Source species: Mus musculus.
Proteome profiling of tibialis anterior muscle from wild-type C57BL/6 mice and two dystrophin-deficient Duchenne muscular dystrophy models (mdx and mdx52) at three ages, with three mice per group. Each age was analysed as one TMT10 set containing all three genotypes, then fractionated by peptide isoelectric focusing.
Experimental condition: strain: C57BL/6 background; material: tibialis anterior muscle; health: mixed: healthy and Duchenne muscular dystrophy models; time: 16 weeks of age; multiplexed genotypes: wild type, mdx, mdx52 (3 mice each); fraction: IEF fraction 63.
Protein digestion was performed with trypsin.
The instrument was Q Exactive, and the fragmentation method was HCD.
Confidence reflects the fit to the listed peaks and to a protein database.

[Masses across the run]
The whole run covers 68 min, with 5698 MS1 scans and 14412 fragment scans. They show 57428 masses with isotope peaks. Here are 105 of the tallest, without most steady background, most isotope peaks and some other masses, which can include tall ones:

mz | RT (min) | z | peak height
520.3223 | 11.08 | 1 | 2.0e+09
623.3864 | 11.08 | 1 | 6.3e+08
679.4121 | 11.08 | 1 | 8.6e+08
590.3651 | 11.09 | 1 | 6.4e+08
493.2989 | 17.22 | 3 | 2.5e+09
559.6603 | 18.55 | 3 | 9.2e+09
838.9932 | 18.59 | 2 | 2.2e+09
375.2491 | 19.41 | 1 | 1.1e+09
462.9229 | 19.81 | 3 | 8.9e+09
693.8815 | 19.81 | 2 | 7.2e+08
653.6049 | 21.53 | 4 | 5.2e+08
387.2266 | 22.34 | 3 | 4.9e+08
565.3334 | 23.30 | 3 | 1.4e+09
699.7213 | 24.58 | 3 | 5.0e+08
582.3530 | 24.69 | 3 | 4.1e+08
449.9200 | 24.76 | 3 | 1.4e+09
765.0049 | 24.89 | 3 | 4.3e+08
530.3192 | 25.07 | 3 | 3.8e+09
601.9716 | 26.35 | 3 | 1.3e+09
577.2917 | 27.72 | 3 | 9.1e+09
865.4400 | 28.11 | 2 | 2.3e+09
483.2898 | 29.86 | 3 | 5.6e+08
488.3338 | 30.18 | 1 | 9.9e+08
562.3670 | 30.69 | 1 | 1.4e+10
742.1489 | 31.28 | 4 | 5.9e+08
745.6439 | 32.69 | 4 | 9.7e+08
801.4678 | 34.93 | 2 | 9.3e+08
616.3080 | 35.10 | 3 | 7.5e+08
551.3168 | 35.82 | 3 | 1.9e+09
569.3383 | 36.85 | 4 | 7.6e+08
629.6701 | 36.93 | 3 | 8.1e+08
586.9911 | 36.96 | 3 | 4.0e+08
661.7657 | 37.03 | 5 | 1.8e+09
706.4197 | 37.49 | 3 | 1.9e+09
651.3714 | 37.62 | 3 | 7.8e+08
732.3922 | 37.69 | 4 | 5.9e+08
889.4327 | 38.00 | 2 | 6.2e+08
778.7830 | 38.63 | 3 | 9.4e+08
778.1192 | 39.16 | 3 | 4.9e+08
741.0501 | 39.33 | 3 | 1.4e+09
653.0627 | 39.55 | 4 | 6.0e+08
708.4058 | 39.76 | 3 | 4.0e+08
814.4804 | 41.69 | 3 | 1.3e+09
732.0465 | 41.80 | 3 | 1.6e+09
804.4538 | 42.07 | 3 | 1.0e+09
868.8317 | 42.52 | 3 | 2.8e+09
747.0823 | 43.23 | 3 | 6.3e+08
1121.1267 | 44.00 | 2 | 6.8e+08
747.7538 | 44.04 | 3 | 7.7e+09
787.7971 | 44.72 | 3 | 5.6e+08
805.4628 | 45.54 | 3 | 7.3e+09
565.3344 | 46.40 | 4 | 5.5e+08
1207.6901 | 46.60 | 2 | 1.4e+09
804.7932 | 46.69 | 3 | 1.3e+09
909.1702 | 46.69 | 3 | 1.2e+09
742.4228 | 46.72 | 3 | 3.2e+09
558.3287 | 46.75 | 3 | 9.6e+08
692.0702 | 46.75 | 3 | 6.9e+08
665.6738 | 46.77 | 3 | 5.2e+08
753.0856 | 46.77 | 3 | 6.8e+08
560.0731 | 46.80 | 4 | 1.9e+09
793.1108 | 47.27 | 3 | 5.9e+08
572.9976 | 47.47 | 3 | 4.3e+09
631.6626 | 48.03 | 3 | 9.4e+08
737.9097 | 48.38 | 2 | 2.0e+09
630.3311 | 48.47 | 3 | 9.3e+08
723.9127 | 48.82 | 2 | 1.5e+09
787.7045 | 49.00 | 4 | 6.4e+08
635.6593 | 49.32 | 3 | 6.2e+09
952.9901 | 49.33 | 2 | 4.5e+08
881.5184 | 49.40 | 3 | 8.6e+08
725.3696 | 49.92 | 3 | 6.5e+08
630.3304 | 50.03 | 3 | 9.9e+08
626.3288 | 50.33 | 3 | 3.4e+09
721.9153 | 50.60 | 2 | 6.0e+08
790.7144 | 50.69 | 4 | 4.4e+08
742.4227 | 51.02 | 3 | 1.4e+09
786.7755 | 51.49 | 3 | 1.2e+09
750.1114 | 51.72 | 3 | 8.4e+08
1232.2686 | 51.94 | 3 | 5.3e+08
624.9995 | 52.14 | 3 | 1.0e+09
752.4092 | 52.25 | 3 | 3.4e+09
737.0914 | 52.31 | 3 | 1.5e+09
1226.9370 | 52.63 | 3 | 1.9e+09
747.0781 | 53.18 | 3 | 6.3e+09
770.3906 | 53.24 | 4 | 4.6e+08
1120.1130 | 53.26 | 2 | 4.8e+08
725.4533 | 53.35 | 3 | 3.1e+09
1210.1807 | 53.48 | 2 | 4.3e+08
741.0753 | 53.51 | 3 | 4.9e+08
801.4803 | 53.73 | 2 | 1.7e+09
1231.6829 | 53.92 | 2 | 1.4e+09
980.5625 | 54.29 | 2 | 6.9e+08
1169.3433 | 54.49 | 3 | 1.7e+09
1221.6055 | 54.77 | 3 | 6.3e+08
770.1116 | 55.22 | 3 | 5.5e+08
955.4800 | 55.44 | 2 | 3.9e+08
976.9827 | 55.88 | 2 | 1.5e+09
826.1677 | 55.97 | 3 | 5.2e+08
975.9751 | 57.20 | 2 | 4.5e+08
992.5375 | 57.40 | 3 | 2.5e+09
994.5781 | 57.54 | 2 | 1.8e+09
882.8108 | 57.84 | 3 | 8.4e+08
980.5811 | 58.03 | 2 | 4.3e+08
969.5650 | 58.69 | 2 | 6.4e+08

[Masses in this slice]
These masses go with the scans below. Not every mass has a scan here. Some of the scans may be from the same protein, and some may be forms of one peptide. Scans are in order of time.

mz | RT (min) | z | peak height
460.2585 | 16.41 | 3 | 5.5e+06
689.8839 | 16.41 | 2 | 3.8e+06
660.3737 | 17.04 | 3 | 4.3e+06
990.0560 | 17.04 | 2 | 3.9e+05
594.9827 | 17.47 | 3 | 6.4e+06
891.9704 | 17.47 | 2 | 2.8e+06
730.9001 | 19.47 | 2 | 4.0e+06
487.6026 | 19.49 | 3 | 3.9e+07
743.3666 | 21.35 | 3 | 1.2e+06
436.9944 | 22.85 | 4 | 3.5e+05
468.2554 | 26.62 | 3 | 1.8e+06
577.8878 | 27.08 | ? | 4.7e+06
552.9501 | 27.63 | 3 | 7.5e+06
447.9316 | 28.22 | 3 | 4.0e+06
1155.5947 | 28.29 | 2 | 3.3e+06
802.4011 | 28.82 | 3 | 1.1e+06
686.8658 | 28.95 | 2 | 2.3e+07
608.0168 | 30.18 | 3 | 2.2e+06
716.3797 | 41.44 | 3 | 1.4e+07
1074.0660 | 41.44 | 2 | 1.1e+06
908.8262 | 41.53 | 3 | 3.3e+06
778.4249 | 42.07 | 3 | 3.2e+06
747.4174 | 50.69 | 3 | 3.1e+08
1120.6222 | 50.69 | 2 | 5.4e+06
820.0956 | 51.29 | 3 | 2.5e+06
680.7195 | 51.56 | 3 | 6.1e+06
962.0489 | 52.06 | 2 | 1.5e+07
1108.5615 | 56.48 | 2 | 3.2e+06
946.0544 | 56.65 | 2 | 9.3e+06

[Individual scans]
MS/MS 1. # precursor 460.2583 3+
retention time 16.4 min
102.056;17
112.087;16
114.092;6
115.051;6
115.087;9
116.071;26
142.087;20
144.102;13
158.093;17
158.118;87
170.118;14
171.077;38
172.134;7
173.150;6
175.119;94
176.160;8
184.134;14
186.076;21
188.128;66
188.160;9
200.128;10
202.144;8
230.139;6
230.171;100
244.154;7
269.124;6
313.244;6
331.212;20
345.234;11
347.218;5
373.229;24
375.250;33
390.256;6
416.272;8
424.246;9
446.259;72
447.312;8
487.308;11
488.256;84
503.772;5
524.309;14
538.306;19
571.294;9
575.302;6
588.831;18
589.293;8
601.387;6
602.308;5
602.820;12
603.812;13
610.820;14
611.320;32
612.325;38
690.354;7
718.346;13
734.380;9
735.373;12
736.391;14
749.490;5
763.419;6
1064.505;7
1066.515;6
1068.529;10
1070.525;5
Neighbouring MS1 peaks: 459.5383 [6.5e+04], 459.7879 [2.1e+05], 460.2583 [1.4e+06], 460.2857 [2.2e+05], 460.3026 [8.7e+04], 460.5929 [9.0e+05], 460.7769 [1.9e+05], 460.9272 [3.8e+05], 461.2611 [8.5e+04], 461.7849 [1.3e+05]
Ions assigned: 175.12 y1; 331.21 y3++; 446.26 y5++; 503.77 y6++; 373.23 b1; 488.26 b2; 718.35 b4; 538.31 b5++; 158.09 y1-NH3; 571.29 b3-H2O; 345.23 a1; 690.35 a4; 102.06 immonium E; 112.09 immonium R-NH3; 230.17 cleaved tag
Proposed sequence: [TMT6plex]-E[Methyl]DTEK[TMT6plex]ER
Estimated confidence: probable, 90%
Source protein: Troponin I, fast skeletal muscle (Tnni2, P13412) (or a close relative)

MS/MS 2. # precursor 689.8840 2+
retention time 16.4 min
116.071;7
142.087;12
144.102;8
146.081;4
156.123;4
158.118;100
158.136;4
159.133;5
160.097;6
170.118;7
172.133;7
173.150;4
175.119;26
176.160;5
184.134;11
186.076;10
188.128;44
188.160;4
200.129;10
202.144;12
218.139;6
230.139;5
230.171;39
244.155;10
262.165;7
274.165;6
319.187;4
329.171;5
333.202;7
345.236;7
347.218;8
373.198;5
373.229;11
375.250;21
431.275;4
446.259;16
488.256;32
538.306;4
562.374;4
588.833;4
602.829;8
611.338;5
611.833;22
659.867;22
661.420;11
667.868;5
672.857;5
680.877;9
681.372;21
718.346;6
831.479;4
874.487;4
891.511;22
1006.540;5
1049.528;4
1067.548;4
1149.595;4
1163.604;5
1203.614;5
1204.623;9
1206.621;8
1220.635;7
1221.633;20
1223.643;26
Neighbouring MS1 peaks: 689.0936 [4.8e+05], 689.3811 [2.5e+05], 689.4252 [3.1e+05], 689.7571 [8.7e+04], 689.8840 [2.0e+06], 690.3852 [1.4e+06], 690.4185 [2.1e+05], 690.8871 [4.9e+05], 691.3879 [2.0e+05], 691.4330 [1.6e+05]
The same neutral mass as scan 1, in a different charge state and at about the same time. Recurring here: scan 1's b1, b2, b4, b5++, y1 and y5++.
Ions assigned: 175.12 y1; 661.42 y3; 891.51 y5; 446.26 y5++; 1006.54 y6; 373.23 b1; 488.26 b2; 718.35 b4; 538.31 b5++; 602.83 b6++; 874.49 y5-NH3; 345.24 a1; 680.88 parent-H2O++; 681.37 parent-NH3++; 230.17 cleaved tag
Proposed sequence: [TMT6plex]-E[Methyl]DTEK[TMT6plex]ER
Estimated confidence: probable, 90%
Source protein: Troponin I, fast skeletal muscle (Tnni2, P13412) (or a close relative)

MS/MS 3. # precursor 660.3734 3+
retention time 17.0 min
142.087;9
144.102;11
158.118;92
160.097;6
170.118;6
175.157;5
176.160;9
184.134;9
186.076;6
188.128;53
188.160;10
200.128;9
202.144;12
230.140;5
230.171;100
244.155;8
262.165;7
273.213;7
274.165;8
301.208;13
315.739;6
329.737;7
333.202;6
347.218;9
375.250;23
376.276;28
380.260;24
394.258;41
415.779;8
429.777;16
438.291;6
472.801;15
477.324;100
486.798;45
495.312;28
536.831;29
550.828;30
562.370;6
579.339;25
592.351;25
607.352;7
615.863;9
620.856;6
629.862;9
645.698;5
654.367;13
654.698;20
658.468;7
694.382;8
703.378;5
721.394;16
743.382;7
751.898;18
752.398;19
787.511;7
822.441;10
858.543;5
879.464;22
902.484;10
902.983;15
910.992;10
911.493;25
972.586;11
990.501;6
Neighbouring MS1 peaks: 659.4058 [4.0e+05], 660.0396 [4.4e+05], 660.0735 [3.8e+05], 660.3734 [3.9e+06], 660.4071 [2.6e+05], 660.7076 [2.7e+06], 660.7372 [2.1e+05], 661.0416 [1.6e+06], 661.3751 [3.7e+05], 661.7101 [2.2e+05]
Ions assigned: 376.28 y1; 477.32 y2; 592.35 y3; 721.39 y4; 822.44 y5; 879.46 y6; 301.21 b1; 658.47 b2; 329.74 b2++; 787.51 b3; 394.26 b3++; 858.54 b4; 429.78 b4++; 972.59 b5; 486.80 b5++; 550.83 b6++; 579.34 b7++; 629.86 b8++; 694.38 b9++; 751.90 b10++; 703.38 y4-H2O; 990.50 y7-NH3; 620.86 b8-H2O++; 743.38 b10-NH3++; 273.21 a1; 654.37 parent-H2O+++; 654.70 parent-NH3+++; 230.17 cleaved tag; 752.40 b10++ isotope
Proposed sequence: [TMT6plex]-AK[TMT6plex]EANQGTEDTK[TMT6plex]
Estimated confidence: secure, 99%
Source protein: Kelch-like protein 40 (Klhl40, Q9D783)

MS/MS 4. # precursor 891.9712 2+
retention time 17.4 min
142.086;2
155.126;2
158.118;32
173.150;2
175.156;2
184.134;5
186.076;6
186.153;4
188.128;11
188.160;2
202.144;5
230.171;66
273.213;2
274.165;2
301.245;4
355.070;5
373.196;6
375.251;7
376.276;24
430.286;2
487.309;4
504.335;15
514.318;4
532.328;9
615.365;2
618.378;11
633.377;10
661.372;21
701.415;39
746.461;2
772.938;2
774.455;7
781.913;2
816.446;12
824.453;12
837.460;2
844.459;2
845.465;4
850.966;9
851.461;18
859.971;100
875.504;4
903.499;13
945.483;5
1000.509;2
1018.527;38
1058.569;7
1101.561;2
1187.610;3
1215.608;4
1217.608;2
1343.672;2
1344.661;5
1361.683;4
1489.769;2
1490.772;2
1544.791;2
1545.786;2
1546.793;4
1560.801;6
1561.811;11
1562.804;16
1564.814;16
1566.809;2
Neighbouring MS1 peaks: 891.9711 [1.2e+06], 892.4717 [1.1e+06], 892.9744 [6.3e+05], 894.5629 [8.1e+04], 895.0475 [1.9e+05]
Ions assigned: 376.28 y1; 504.34 y2; 618.38 y3; 532.33 b3; 661.37 b4; 774.46 b5; 903.50 b6; 1018.53 b7; 487.31 y2-NH3; 701.42 y4-CH4SO; 816.45 y5-CH4SO; 945.48 y6-CH4SO; 1058.57 y7-CH4SO; 1187.61 y8-CH4SO; 514.32 b3-H2O; 1000.51 b7-H2O; 1101.56 b8-CH4SO; 1215.61 b9-CH4SO; 1343.67 b10-CH4SO; 633.38 a4; 746.46 a5; 875.50 a6; 859.97 parent-CH4SO++; 230.17 cleaved tag
Proposed sequence: SSK[TMT6plex]ELEDM[Oxidation]NQK[TMT6plex]
Estimated confidence: secure, 99%
Source protein: Troponin I, fast skeletal muscle (Tnni2, P13412)

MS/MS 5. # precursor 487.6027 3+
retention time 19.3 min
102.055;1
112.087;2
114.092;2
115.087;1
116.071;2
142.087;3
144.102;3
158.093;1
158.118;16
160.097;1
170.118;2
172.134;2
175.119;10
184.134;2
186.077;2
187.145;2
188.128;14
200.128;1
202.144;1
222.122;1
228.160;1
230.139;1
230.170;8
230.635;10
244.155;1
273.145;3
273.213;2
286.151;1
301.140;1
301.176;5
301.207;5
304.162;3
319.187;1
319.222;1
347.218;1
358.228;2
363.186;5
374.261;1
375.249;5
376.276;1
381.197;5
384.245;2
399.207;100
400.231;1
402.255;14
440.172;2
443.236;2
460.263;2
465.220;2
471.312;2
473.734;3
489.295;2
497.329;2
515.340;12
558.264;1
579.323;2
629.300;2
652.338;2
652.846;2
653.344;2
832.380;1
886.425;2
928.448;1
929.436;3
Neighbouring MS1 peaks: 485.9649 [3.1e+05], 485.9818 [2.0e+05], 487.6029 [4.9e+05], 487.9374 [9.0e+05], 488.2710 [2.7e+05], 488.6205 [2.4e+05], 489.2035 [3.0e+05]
Ions assigned: 175.12 y1; 304.16 y2; 460.26 y3; 230.64 y3++; 473.73 y7++; 402.26 b2; 515.34 b3; 579.32 b8++; 158.09 y1-NH3; 286.15 y2-H2O; 443.24 y3-NH3; 222.12 y3-NH3++; 928.45 y7-H2O; 929.44 y7-NH3; 465.22 y7-NH3++; 384.25 b2-H2O; 497.33 b3-H2O; 374.26 a2; 102.06 immonium E; 112.09 immonium R-NH3; 230.17 cleaved tag
Proposed sequence: [TMT6plex]-TALEQ[Deamidated]VERER
Estimated confidence: probable, 90%
Source protein: Centrosome-associated protein CEP250 (Cep250, Q60952)

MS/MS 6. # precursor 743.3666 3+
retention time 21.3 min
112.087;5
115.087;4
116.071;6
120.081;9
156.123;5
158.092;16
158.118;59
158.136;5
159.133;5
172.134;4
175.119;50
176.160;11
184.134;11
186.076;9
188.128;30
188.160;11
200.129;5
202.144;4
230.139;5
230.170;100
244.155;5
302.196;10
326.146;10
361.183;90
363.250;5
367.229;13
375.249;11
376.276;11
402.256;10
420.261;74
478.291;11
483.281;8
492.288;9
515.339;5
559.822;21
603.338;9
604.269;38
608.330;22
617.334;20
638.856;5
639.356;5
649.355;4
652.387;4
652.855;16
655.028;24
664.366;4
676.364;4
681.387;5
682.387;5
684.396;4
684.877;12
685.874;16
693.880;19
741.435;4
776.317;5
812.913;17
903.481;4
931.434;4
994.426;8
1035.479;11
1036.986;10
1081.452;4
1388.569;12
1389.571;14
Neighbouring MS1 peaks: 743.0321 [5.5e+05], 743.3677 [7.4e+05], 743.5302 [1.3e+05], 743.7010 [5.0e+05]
Ions assigned: 175.12 y1; 361.18 y3; 604.27 y5; 776.32 y7; 994.43 y9; 1081.45 y10; 1388.57 y13; 367.23 b1; 420.26 b3++; 492.29 b5++; 617.33 b7++; 652.86 b8++; 158.09 y1-NH3; 483.28 b5-H2O++; 608.33 b7-H2O++; 112.09 immonium R-NH3; 120.08 immonium F; 230.17 cleaved tag; 1389.57 y13 isotope
Proposed sequence: [TMT6plex]-HK[TMT6plex]DGSYSAFGDQN[Deamidated]GER picked at isotope +1
Estimated confidence: uncertain, 55%
Source protein: Murinoglobulin-1 (Mug1, P28665) (or a close relative), if the peptide is right

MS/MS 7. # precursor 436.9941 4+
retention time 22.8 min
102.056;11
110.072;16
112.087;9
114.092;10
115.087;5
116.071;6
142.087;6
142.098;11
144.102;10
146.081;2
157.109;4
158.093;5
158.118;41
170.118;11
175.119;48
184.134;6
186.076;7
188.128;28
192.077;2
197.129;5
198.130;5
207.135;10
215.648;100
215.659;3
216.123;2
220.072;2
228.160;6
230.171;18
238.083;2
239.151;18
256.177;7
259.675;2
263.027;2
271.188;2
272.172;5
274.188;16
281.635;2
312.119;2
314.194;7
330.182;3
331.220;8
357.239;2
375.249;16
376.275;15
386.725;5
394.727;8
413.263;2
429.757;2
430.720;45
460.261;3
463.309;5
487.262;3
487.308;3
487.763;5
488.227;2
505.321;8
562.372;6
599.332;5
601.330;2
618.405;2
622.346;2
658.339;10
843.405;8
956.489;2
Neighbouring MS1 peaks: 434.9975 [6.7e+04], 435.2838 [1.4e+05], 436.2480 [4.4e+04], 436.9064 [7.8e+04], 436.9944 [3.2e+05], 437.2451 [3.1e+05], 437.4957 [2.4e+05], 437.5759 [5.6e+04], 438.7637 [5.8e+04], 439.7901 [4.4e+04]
Ions assigned: 175.12 y1; 215.65 y3++; 144.10 y3+++; 330.18 y6++; 386.73 y7++; 331.22 b1; 460.26 b2; 430.72 b5++; 487.26 b6++; 658.34 b10++; 157.11 y1-H2O; 158.09 y1-NH3; 314.19 y2-NH3; 413.26 y3-NH3; 207.14 y3-NH3++; 599.33 b3-NH3; 843.41 b5-NH3; 956.49 b6-NH3; 256.18 internal VR; 102.06 immonium E; 112.09 immonium R-NH3; 230.17 cleaved tag
Proposed sequence: [TMT6plex]-TEREDILGGDVRR
Estimated confidence: secure, 99%
Source protein: Xin actin-binding repeat-containing protein 2 (Xirp2, Q4U4S6)

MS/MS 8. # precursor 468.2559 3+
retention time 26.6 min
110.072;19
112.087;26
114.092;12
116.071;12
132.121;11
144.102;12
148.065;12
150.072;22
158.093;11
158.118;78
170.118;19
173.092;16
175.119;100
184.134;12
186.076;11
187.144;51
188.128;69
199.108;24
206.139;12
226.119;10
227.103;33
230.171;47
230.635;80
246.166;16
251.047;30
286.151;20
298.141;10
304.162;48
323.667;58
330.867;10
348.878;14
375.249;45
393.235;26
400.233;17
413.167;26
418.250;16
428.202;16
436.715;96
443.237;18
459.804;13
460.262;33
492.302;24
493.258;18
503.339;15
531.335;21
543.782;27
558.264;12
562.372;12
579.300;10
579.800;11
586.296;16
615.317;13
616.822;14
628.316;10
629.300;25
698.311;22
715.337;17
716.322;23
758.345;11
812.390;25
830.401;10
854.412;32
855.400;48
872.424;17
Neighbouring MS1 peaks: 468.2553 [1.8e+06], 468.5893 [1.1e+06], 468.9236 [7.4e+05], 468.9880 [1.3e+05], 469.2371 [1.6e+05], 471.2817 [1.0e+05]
Ions assigned: no ion series assigned
Proposed sequence: unidentified

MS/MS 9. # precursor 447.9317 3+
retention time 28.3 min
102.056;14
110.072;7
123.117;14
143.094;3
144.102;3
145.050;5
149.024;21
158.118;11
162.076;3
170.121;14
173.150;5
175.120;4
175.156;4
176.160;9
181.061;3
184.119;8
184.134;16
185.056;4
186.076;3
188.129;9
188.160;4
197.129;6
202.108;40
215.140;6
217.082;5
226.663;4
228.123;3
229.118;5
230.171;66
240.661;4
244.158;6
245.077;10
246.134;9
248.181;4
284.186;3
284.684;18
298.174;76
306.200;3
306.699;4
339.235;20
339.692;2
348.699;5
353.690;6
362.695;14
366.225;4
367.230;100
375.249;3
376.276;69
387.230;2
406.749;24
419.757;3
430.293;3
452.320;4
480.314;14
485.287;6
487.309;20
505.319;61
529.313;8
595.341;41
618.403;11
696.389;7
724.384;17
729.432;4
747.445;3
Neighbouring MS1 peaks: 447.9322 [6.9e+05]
Ions assigned: 376.28 y1; 505.32 y2; 618.40 y3; 747.45 y4; 367.23 b1; 184.12 b1++; 480.31 b2; 240.66 b2++; 595.34 b3; 298.17 b3++; 724.38 b4; 362.70 b4++; 487.31 y2-H2O; 244.16 y2-H2O++; 729.43 y4-H2O; 353.69 b4-H2O++; 339.24 a1; 452.32 a2; 696.39 a4; 217.08 internal DE-CO; 229.12 internal LD; 245.08 internal DE; 102.06 immonium E; 110.07 immonium H; 230.17 cleaved tag
Proposed sequence: [TMT6plex]-HLDEIEK[TMT6plex]
Estimated confidence: uncertain, 40%
Alternatives: [TMT6plex]-HLDEEIK[TMT6plex] (outside chance, 35%)

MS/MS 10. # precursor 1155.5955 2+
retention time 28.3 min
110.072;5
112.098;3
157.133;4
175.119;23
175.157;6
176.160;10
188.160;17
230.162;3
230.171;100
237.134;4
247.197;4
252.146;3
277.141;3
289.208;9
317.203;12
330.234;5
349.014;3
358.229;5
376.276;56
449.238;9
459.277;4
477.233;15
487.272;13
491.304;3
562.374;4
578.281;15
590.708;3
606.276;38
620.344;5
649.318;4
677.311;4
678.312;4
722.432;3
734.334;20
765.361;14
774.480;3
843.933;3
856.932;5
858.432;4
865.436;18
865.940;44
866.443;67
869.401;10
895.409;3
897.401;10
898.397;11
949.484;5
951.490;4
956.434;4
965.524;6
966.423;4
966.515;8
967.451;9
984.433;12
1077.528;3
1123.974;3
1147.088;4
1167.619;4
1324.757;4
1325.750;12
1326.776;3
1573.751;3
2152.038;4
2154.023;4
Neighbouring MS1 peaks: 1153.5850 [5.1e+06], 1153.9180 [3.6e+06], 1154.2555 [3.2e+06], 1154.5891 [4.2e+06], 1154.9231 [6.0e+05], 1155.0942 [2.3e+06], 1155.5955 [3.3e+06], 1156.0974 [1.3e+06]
Ions assigned: 376.28 y1; 491.30 y2; 620.34 y3; 1324.76 y7; 317.20 b1; 477.23 b2; 606.28 b3; 677.31 b4; 734.33 b5; 897.40 b6; 984.43 b7; 966.42 b7-H2O; 289.21 a1; 449.24 a2; 578.28 a3; 649.32 a4; 869.40 a6; 956.43 a7; 949.48 internal PSYK[TMT6plex]ED; 230.17 cleaved tag; 678.31 b4 isotope; 898.40 b6 isotope; 1325.75 y7 isotope
Proposed sequence: [TMT6plex]-SC[Carbamidomethyl]EAGYSPSYK[TMT6plex]EDK[TMT6plex] picked at isotope +2
Estimated confidence: secure, 99%
Source protein: Cathepsin B (Ctsb, P10605)

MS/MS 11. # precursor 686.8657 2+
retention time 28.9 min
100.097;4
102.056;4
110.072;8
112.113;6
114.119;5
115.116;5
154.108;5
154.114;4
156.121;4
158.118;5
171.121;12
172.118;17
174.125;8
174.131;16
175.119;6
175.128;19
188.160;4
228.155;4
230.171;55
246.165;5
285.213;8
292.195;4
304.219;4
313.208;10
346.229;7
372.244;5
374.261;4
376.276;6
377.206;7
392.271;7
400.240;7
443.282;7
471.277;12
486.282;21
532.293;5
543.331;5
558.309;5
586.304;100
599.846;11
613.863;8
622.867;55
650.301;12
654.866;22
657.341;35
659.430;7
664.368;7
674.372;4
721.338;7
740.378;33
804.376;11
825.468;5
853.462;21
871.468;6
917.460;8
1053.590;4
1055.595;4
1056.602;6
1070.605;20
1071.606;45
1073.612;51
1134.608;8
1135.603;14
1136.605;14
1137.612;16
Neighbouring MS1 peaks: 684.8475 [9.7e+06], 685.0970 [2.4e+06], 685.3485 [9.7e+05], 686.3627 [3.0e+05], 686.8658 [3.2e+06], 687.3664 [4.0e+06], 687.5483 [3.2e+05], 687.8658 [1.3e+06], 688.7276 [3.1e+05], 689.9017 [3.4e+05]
Ions assigned: 376.28 y1; 377.21 b1; 650.30 b4; 721.34 b5; 400.24 b2-CH4SO; 471.28 b3-CH4SO; 586.30 b4-CH4SO; 657.34 b5-CH4SO; 654.87 parent-CH4SO++; 230.17 cleaved tag
Proposed sequence: [TMT6plex]-M[Oxidation]SADAM[Dioxidation]LK[TMT6plex]
Estimated confidence: uncertain, 40%
Source protein: Troponin I, fast skeletal muscle (Tnni2, P13412), if the peptide is right

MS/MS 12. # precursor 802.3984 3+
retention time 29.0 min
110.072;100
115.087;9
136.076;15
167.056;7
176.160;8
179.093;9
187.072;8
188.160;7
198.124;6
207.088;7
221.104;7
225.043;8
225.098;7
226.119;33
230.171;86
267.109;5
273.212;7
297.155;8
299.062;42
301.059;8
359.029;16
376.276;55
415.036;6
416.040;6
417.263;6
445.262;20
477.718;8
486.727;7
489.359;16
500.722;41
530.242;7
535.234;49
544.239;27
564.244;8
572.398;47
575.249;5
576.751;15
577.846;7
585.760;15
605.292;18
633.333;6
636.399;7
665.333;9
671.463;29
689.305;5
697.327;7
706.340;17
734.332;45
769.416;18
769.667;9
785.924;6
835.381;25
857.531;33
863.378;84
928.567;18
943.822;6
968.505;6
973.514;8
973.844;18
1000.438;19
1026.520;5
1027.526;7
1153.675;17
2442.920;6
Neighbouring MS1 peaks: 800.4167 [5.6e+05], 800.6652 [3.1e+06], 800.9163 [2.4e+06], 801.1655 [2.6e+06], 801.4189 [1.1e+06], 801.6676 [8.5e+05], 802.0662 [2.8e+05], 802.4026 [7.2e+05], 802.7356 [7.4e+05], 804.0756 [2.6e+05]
Ions assigned: 376.28 y1; 489.36 y2; 636.40 y3; 445.26 b3; 605.29 b4; 734.33 b5; 863.38 b6; 1000.44 b7; 500.72 b7++; 544.24 b8++; 572.40 y3-CH4SO; 671.46 y4-CH4SO; 857.53 y6-CH4SO; 928.57 y7-CH4SO; 1153.68 y9-CH4SO; 535.23 b8-H2O++; 585.76 b9-H2O++; 417.26 a3; 706.34 a5; 835.38 a6; 187.07 internal GE; 198.12 internal PQ-CO; 207.09 internal HS-H2O; 225.10 internal HS; 226.12 internal PQ; 267.11 internal EH; 297.16 internal PQA; 110.07 immonium H; 230.17 cleaved tag
Proposed sequence: [TMT6plex]-SGAC[Carbamidomethyl]EEHSTPQAGEVM[Oxidation]LK[TMT6plex]
Estimated confidence: secure, 99%
Source protein: Copper-transporting ATPase 1 (Atp7a, Q64430)

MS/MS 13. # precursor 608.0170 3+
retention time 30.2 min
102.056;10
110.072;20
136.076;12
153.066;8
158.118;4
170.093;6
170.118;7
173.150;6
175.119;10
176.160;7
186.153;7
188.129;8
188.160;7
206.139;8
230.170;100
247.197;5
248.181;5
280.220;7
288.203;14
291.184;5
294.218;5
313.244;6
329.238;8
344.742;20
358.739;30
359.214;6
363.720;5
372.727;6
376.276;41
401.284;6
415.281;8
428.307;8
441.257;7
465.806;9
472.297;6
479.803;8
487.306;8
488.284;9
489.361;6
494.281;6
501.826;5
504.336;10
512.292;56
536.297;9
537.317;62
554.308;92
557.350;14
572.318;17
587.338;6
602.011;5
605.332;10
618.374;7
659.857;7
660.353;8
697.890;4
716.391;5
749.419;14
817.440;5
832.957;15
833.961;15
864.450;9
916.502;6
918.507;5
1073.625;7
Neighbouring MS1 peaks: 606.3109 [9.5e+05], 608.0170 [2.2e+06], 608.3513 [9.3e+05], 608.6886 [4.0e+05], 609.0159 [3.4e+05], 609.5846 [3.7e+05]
Against scan 4, the neutral mass is about 39.10 Da heavier. Recurring here: scan 4's y1, y2 and y3.
Ions assigned: 376.28 y1; 504.34 y2; 618.37 y3; 749.42 y4; 864.45 y5; 294.22 b1++; 358.74 b2++; 415.28 b3++; 479.80 b4++; 1073.63 b5; 537.32 b5++; 659.86 b7++; 487.31 y2-NH3; 602.01 parent-H2O+++; 102.06 immonium E; 230.17 cleaved tag; 660.35 b7++ isotope
Proposed sequence: [TMT6plex]-K[TMT6plex]ELEDMNQK[TMT6plex]
Estimated confidence: secure, 99%
Source protein: Troponin I, fast skeletal muscle (Tnni2, P13412)

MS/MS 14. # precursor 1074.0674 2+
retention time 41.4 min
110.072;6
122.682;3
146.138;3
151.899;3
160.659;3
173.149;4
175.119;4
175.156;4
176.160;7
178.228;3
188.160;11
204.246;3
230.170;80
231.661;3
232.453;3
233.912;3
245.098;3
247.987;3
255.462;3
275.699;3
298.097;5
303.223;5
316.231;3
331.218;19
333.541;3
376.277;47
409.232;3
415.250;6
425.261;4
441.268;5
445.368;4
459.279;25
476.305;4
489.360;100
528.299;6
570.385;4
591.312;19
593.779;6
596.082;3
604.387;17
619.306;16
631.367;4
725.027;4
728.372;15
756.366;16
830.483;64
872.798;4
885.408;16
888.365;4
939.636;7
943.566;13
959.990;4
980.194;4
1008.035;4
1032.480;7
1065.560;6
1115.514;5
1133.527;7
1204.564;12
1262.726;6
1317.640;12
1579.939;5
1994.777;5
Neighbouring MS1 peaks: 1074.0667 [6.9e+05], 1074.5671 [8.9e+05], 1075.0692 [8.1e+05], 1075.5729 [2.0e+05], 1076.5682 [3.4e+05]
Ions assigned: 376.28 y1; 489.36 y2; 604.39 y3; 830.48 y5; 943.57 y6; 1262.73 y9; 331.22 b1; 459.28 b2; 619.31 b3; 756.37 b4; 885.41 b5; 1032.48 b6; 1133.53 b7; 1204.56 b8; 1317.64 b9; 441.27 b2-H2O; 1115.51 b7-H2O; 593.78 b8-H2O++; 303.22 a1; 591.31 a3; 728.37 a4; 1065.56 parent-NH3++; 298.10 internal C[Carbamidomethyl]H; 110.07 immonium H; 230.17 cleaved tag
Proposed sequence: [TMT6plex]-TQC[Carbamidomethyl]HEFTALPEDLK[TMT6plex]
Estimated confidence: secure, 99%
Source protein: Nebulin-related-anchoring protein (Nrap, Q80XB4)

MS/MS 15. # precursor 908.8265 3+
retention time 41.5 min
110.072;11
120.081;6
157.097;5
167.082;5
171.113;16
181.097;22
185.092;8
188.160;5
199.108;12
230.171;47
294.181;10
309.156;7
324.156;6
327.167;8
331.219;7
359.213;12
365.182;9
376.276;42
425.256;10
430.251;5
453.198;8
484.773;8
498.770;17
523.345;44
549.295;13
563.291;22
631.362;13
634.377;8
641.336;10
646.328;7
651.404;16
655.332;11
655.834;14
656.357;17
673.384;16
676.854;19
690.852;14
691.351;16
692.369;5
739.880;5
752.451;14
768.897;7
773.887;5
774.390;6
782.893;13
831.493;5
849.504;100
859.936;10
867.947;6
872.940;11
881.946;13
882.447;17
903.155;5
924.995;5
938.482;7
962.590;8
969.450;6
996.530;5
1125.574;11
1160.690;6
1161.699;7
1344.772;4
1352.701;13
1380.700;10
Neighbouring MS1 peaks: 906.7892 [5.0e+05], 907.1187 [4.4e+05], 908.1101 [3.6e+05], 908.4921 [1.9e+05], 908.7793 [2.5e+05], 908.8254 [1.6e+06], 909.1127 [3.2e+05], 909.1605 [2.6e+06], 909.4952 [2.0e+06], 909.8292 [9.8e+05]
Ions assigned: 376.28 y1; 523.35 y2; 651.40 y3; 752.45 y4; 849.50 y5; 425.26 y5++; 962.59 y6; 1160.69 y8; 1344.77 y10; 359.21 b1; 430.25 b2; 673.38 b4; 996.53 b7; 498.77 b7++; 1125.57 b8; 563.29 b8++; 655.33 b10++; 1380.70 b11; 690.85 b11++; 782.89 b13++; 881.95 b15++; 938.48 b16++; 634.38 y3-NH3; 831.49 y5-H2O; 656.36 b4-NH3; 646.33 b10-H2O++; 773.89 b13-H2O++; 872.94 b15-H2O++; 331.22 a1; 1352.70 a11; 903.16 parent-NH3+++; 157.10 internal PS-CO; 167.08 internal PS-H2O; 171.11 internal PT-CO; 181.10 internal PT-H2O; 185.09 internal PS; 199.11 internal PT; 309.16 internal PTQ-H2O; 324.16 internal PPE; 327.17 internal PTQ; 453.20 internal PPEE; 120.08 immonium F; 230.17 cleaved tag; 655.83 b10++ isotope; 691.35 b11++ isotope; 774.39 b13-H2O++ isotope; 882.45 b15++ isotope; 1161.70 y8 isotope
Proposed sequence: [TMT6plex]-EASRPPEEPSAPSPTLPTQFK[TMT6plex]
Estimated confidence: secure, 99%
Source protein: Negative elongation factor A (Nelfa, Q8BG30)

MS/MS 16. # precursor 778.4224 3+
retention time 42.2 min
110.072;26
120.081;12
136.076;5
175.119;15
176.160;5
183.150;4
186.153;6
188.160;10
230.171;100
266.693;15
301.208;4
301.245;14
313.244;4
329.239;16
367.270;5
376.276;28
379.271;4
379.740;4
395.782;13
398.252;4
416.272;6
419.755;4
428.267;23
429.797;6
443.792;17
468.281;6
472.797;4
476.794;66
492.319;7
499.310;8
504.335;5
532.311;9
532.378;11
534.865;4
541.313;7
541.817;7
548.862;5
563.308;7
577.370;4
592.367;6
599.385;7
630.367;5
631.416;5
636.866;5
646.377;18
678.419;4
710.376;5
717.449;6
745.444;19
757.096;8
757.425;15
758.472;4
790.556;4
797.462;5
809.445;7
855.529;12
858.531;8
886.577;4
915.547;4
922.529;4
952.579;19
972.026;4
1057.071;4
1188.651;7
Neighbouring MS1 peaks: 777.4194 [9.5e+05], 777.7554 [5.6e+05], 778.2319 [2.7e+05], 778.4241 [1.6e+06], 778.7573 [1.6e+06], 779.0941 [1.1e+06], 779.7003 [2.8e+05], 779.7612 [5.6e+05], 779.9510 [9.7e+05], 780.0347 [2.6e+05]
Ions assigned: 175.12 y1; 532.38 y2; 266.69 y2++; 758.47 y4; 379.74 y4++; 855.53 y5; 428.27 y5++; 952.58 y6; 476.79 y6++; 541.31 y7++; 329.24 b1; 416.27 b2; 563.31 b3; 710.38 b4; 809.45 b5; 922.53 b6; 419.76 y5-NH3++; 468.28 y6-NH3++; 532.31 y7-H2O++; 499.31 b3-CH4SO; 646.38 b4-CH4SO; 745.44 b5-CH4SO; 858.53 b6-CH4SO; 915.55 b7-CH4SO; 1188.65 b10-CH4SO; 301.25 a1; 757.10 parent-CH4SO+++; 120.08 immonium F; 230.17 cleaved tag; 541.82 y7++ isotope; 757.43 parent-CH4SO+++ isotope
Proposed sequence: [TMT6plex]-VSM[Oxidation]FVLGTGDEPPPEK[TMT6plex]R
Estimated confidence: secure, 99%
Source protein: Myoferlin (Myof, Q69ZN7)

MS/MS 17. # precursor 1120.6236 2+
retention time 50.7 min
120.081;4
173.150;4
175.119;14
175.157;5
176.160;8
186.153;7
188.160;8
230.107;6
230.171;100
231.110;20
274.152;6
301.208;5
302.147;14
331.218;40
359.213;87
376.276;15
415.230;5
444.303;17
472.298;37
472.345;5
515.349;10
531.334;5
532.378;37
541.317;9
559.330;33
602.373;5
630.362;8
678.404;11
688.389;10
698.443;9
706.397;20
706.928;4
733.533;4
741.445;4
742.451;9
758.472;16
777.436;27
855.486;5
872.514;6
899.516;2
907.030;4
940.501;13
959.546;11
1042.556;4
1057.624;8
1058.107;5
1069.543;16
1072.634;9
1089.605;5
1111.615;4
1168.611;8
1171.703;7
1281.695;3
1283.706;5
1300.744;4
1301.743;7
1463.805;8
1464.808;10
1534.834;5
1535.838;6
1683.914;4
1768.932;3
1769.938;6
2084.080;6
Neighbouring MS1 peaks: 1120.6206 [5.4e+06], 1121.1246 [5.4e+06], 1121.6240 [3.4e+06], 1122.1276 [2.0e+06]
Ions assigned: 175.12 y1; 532.38 y2; 758.47 y4; 872.51 y5; 959.55 y6; 1072.63 y7; 1171.70 y8; 1300.74 y9; 1463.81 y10; 1534.83 y11; 1768.93 y13; 359.21 b1; 472.30 b2; 559.33 b3; 706.40 b4; 777.44 b5; 940.50 b6; 1069.54 b7; 1168.61 b8; 1281.70 b9; 515.35 y2-NH3; 741.45 y4-NH3; 855.49 y5-NH3; 1283.71 y9-NH3; 541.32 b3-H2O; 688.39 b4-H2O; 331.22 a1; 444.30 a2; 531.33 a3; 678.40 a4; 1111.62 parent-H2O++; 120.08 immonium F; 230.17 cleaved tag; 1464.81 y10 isotope; 1535.84 y11 isotope
Proposed sequence: [TMT6plex]-EISFAYEVLSNPEK[TMT6plex]R
Estimated confidence: secure, 99%
Source protein: DnaJ homolog subfamily A member 2 (Dnaja2, Q9QYJ0)

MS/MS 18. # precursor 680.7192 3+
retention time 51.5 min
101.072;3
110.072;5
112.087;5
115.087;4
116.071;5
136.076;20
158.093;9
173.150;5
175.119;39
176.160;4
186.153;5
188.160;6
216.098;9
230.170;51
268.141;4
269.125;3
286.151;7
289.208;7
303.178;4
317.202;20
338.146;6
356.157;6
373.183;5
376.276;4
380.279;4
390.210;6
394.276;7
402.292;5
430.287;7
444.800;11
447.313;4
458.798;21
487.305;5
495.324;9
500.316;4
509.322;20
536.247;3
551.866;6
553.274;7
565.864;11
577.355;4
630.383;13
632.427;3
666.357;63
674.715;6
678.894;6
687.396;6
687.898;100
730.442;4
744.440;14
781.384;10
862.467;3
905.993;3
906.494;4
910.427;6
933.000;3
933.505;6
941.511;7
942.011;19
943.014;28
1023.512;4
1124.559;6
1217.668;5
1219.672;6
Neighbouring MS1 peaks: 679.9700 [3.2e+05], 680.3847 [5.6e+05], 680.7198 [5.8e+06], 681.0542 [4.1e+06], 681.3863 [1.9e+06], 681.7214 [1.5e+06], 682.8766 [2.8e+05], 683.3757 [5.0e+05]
Ions assigned: 175.12 y1; 303.18 y2; 390.21 y3; 553.27 y4; 666.36 y5; 781.38 y6; 910.43 y7; 1023.51 y8; 1124.56 y9; 862.47 y12++; 317.20 b1; 430.29 b2; 394.28 b3++; 458.80 b4++; 509.32 b5++; 565.86 b6++; 630.38 b7++; 687.90 b8++; 744.44 b9++; 158.09 y1-NH3; 286.15 y2-NH3; 373.18 y3-NH3; 536.25 y4-NH3; 500.32 b5-H2O++; 678.89 b8-H2O++; 289.21 a1; 402.29 a2; 674.72 parent-H2O+++; 216.10 internal SQ; 487.31 internal K[TMT6plex]E; 101.07 immonium Q; 112.09 immonium R-NH3; 136.08 immonium Y; 230.17 cleaved tag
Proposed sequence: [TMT6plex]-SIK[TMT6plex]ETLEDLYSQR
Estimated confidence: secure, 99%
Source protein: Xin actin-binding repeat-containing protein 2 (Xirp2, Q4U4S6)

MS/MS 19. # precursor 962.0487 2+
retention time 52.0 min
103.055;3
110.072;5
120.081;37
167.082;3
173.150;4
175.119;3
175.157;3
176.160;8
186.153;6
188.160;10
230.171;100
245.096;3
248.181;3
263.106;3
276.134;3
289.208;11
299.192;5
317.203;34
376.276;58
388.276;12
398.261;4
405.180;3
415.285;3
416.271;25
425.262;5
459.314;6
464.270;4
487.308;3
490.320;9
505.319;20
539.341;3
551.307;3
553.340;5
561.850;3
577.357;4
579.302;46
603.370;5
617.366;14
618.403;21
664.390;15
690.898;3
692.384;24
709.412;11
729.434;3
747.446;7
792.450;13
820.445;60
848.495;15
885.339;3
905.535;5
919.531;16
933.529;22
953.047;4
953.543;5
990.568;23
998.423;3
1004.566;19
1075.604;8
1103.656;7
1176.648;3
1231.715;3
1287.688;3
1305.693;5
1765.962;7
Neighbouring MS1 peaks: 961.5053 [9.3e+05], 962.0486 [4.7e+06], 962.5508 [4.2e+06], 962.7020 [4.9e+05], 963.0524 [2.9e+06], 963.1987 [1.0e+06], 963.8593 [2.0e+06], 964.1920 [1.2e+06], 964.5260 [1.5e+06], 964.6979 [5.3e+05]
Ions assigned: 376.28 y1; 505.32 y2; 618.40 y3; 747.45 y4; 848.50 y5; 919.53 y6; 990.57 y7; 1103.66 y8; 1231.72 y9; 317.20 b1; 416.27 b2; 579.30 b3; 692.38 b4; 820.45 b5; 933.53 b6; 1004.57 b7; 1075.60 b8; 1176.65 b9; 1305.69 b10; 487.31 y2-H2O; 729.43 y4-H2O; 664.39 y10-NH3++; 398.26 b2-H2O; 1287.69 b10-H2O; 289.21 a1; 388.28 a2; 551.31 a3; 792.45 a5; 905.54 a6; 953.05 parent-H2O++; 953.54 parent-NH3++; 263.11 internal VM[Dioxidation]; 405.18 internal M[Dioxidation]LQ; 230.17 cleaved tag
Proposed sequence: [TMT6plex]-SVM[Dioxidation]LQIAATELEK[TMT6plex]
Estimated confidence: probable, 90%
Source protein: Troponin I, fast skeletal muscle (Tnni2, P13412)

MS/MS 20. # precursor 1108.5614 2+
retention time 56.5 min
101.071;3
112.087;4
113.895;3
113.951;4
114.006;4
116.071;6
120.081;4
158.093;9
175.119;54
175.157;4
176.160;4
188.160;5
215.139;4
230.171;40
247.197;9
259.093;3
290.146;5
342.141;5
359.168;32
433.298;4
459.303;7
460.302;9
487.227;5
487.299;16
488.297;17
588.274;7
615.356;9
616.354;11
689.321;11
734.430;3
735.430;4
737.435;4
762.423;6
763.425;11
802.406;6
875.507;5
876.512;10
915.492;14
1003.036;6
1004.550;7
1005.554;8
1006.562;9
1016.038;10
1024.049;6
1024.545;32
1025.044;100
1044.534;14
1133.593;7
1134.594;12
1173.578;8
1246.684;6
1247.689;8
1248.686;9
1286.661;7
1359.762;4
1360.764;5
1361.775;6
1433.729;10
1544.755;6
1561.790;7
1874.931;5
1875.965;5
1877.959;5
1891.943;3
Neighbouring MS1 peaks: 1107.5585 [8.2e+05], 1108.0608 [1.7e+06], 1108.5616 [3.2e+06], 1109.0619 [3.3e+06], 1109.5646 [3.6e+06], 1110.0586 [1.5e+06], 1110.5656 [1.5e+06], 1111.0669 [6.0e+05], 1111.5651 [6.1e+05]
Ions assigned: no ion series assigned
Proposed sequence: no reliable match

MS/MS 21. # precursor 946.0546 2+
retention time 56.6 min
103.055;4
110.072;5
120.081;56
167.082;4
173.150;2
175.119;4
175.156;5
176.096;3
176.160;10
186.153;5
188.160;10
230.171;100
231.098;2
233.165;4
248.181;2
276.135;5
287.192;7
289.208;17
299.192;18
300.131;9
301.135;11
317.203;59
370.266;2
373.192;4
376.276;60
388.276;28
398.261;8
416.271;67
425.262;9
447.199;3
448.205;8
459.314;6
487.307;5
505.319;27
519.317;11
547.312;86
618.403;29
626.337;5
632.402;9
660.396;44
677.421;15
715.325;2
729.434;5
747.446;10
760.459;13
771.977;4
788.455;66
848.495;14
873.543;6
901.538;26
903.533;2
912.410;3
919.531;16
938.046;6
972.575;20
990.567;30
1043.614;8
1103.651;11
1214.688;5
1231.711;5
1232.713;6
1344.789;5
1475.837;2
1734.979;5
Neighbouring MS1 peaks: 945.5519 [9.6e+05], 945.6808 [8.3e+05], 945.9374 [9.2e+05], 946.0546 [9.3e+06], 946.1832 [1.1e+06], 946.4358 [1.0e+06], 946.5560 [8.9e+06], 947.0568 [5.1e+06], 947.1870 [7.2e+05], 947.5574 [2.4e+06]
Compared with scan 19, this peptide measures about 31.99 Da lighter. Shared peaks include that scan's y2, y3, y4, y5, y6, y7, y8 and y9. Shifted by that mass: that scan's b3 to 547.31, b4 to 660.40, b5 to 788.46, b6 to 901.54, b7 to 972.58.
Ions assigned: 376.28 y1; 505.32 y2; 618.40 y3; 747.45 y4; 848.50 y5; 919.53 y6; 990.57 y7; 1103.65 y8; 1231.71 y9; 1344.79 y10; 1475.84 y11; 317.20 b1; 416.27 b2; 547.31 b3; 660.40 b4; 788.46 b5; 901.54 b6; 972.58 b7; 1043.61 b8; 487.31 y2-H2O; 729.43 y4-H2O; 1214.69 y9-NH3; 398.26 b2-H2O; 289.21 a1; 388.28 a2; 519.32 a3; 632.40 a4; 760.46 a5; 873.54 a6; 231.10 internal TE; 373.19 internal MLQ; 230.17 cleaved tag; 1232.71 y9 isotope
Proposed sequence: [TMT6plex]-SVMLQIAATELEK[TMT6plex]
Estimated confidence: secure, 99%
Source protein: Troponin I, fast skeletal muscle (Tnni2, P13412)

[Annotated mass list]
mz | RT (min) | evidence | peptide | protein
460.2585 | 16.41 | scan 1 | [TMT6plex]-E[Methyl]DTEK[TMT6plex]ER | Tnni2 (or a close relative)
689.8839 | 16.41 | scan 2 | [TMT6plex]-E[Methyl]DTEK[TMT6plex]ER | Tnni2 (or a close relative)
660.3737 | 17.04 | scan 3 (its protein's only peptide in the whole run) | [TMT6plex]-AK[TMT6plex]EANQGTEDTK[TMT6plex] | Klhl40 (rests on one peptide)
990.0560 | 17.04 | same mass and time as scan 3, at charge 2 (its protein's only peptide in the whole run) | [TMT6plex]-AK[TMT6plex]EANQGTEDTK[TMT6plex] | Klhl40 (rests on one peptide)
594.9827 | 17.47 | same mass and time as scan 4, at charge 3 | SSK[TMT6plex]ELEDM[Oxidation]NQK[TMT6plex] | Tnni2
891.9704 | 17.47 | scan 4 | SSK[TMT6plex]ELEDM[Oxidation]NQK[TMT6plex] | Tnni2
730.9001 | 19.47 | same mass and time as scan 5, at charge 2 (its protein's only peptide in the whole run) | [TMT6plex]-TALEQ[Deamidated]VERER | Cep250 (rests on one peptide)
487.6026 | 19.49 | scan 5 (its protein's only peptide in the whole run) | [TMT6plex]-TALEQ[Deamidated]VERER | Cep250 (rests on one peptide)
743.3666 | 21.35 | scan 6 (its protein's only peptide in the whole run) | [TMT6plex]-HK[TMT6plex]DGSYSAFGDQN[Deamidated]GER picked at isotope +1 (uncertain) | Mug1 (or a close relative), if the peptide is right (rests on one peptide)
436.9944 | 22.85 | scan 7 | [TMT6plex]-TEREDILGGDVRR | Xirp2
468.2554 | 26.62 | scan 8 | not assigned | -
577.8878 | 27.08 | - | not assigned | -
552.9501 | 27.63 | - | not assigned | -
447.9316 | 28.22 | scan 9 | [TMT6plex]-HLDEIEK[TMT6plex] (only a guess) | -
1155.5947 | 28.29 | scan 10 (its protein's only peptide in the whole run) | [TMT6plex]-SC[Carbamidomethyl]EAGYSPSYK[TMT6plex]EDK[TMT6plex] picked at isotope +2 | Ctsb (rests on one peptide)
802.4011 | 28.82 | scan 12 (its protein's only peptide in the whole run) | [TMT6plex]-SGAC[Carbamidomethyl]EEHSTPQAGEVM[Oxidation]LK[TMT6plex] | Atp7a (rests on one peptide)
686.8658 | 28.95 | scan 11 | [TMT6plex]-M[Oxidation]SADAM[Dioxidation]LK[TMT6plex] (only a guess) | Tnni2, if the peptide is right
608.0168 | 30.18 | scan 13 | [TMT6plex]-K[TMT6plex]ELEDMNQK[TMT6plex] | Tnni2
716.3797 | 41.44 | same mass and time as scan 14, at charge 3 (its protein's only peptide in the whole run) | [TMT6plex]-TQC[Carbamidomethyl]HEFTALPEDLK[TMT6plex] | Nrap (rests on one peptide)
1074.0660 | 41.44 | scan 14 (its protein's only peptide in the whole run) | [TMT6plex]-TQC[Carbamidomethyl]HEFTALPEDLK[TMT6plex] | Nrap (rests on one peptide)
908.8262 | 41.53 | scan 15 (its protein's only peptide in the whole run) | [TMT6plex]-EASRPPEEPSAPSPTLPTQFK[TMT6plex] | Nelfa (rests on one peptide)
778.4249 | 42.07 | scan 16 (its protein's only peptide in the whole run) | [TMT6plex]-VSM[Oxidation]FVLGTGDEPPPEK[TMT6plex]R | Myof (rests on one peptide)
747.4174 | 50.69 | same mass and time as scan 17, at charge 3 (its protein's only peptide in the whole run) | [TMT6plex]-EISFAYEVLSNPEK[TMT6plex]R | Dnaja2 (rests on one peptide)
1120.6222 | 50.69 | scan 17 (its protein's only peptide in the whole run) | [TMT6plex]-EISFAYEVLSNPEK[TMT6plex]R | Dnaja2 (rests on one peptide)
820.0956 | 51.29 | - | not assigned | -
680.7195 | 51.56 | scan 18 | [TMT6plex]-SIK[TMT6plex]ETLEDLYSQR | Xirp2
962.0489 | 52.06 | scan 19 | [TMT6plex]-SVM[Dioxidation]LQIAATELEK[TMT6plex] | Tnni2
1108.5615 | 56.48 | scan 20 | not assigned | -
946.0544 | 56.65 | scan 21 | [TMT6plex]-SVMLQIAATELEK[TMT6plex] | Tnni2

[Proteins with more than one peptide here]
- Scans 1, 2, 4, 13, 19 and 21: 4 peptides of Troponin I, fast skeletal muscle (Tnni2, P13412). These scans cover residues 20-32, 89-99 and 147-153 of its 182 residues. 1 of the peptides could also come from a close relative. Scan 11 may belong here too.
- Scans 7 and 18: 2 peptides of Xin actin-binding repeat-containing protein 2 (Xirp2, Q4U4S6). These scans cover residues 1322-1334 and 1474-1486 of its 3784 residues.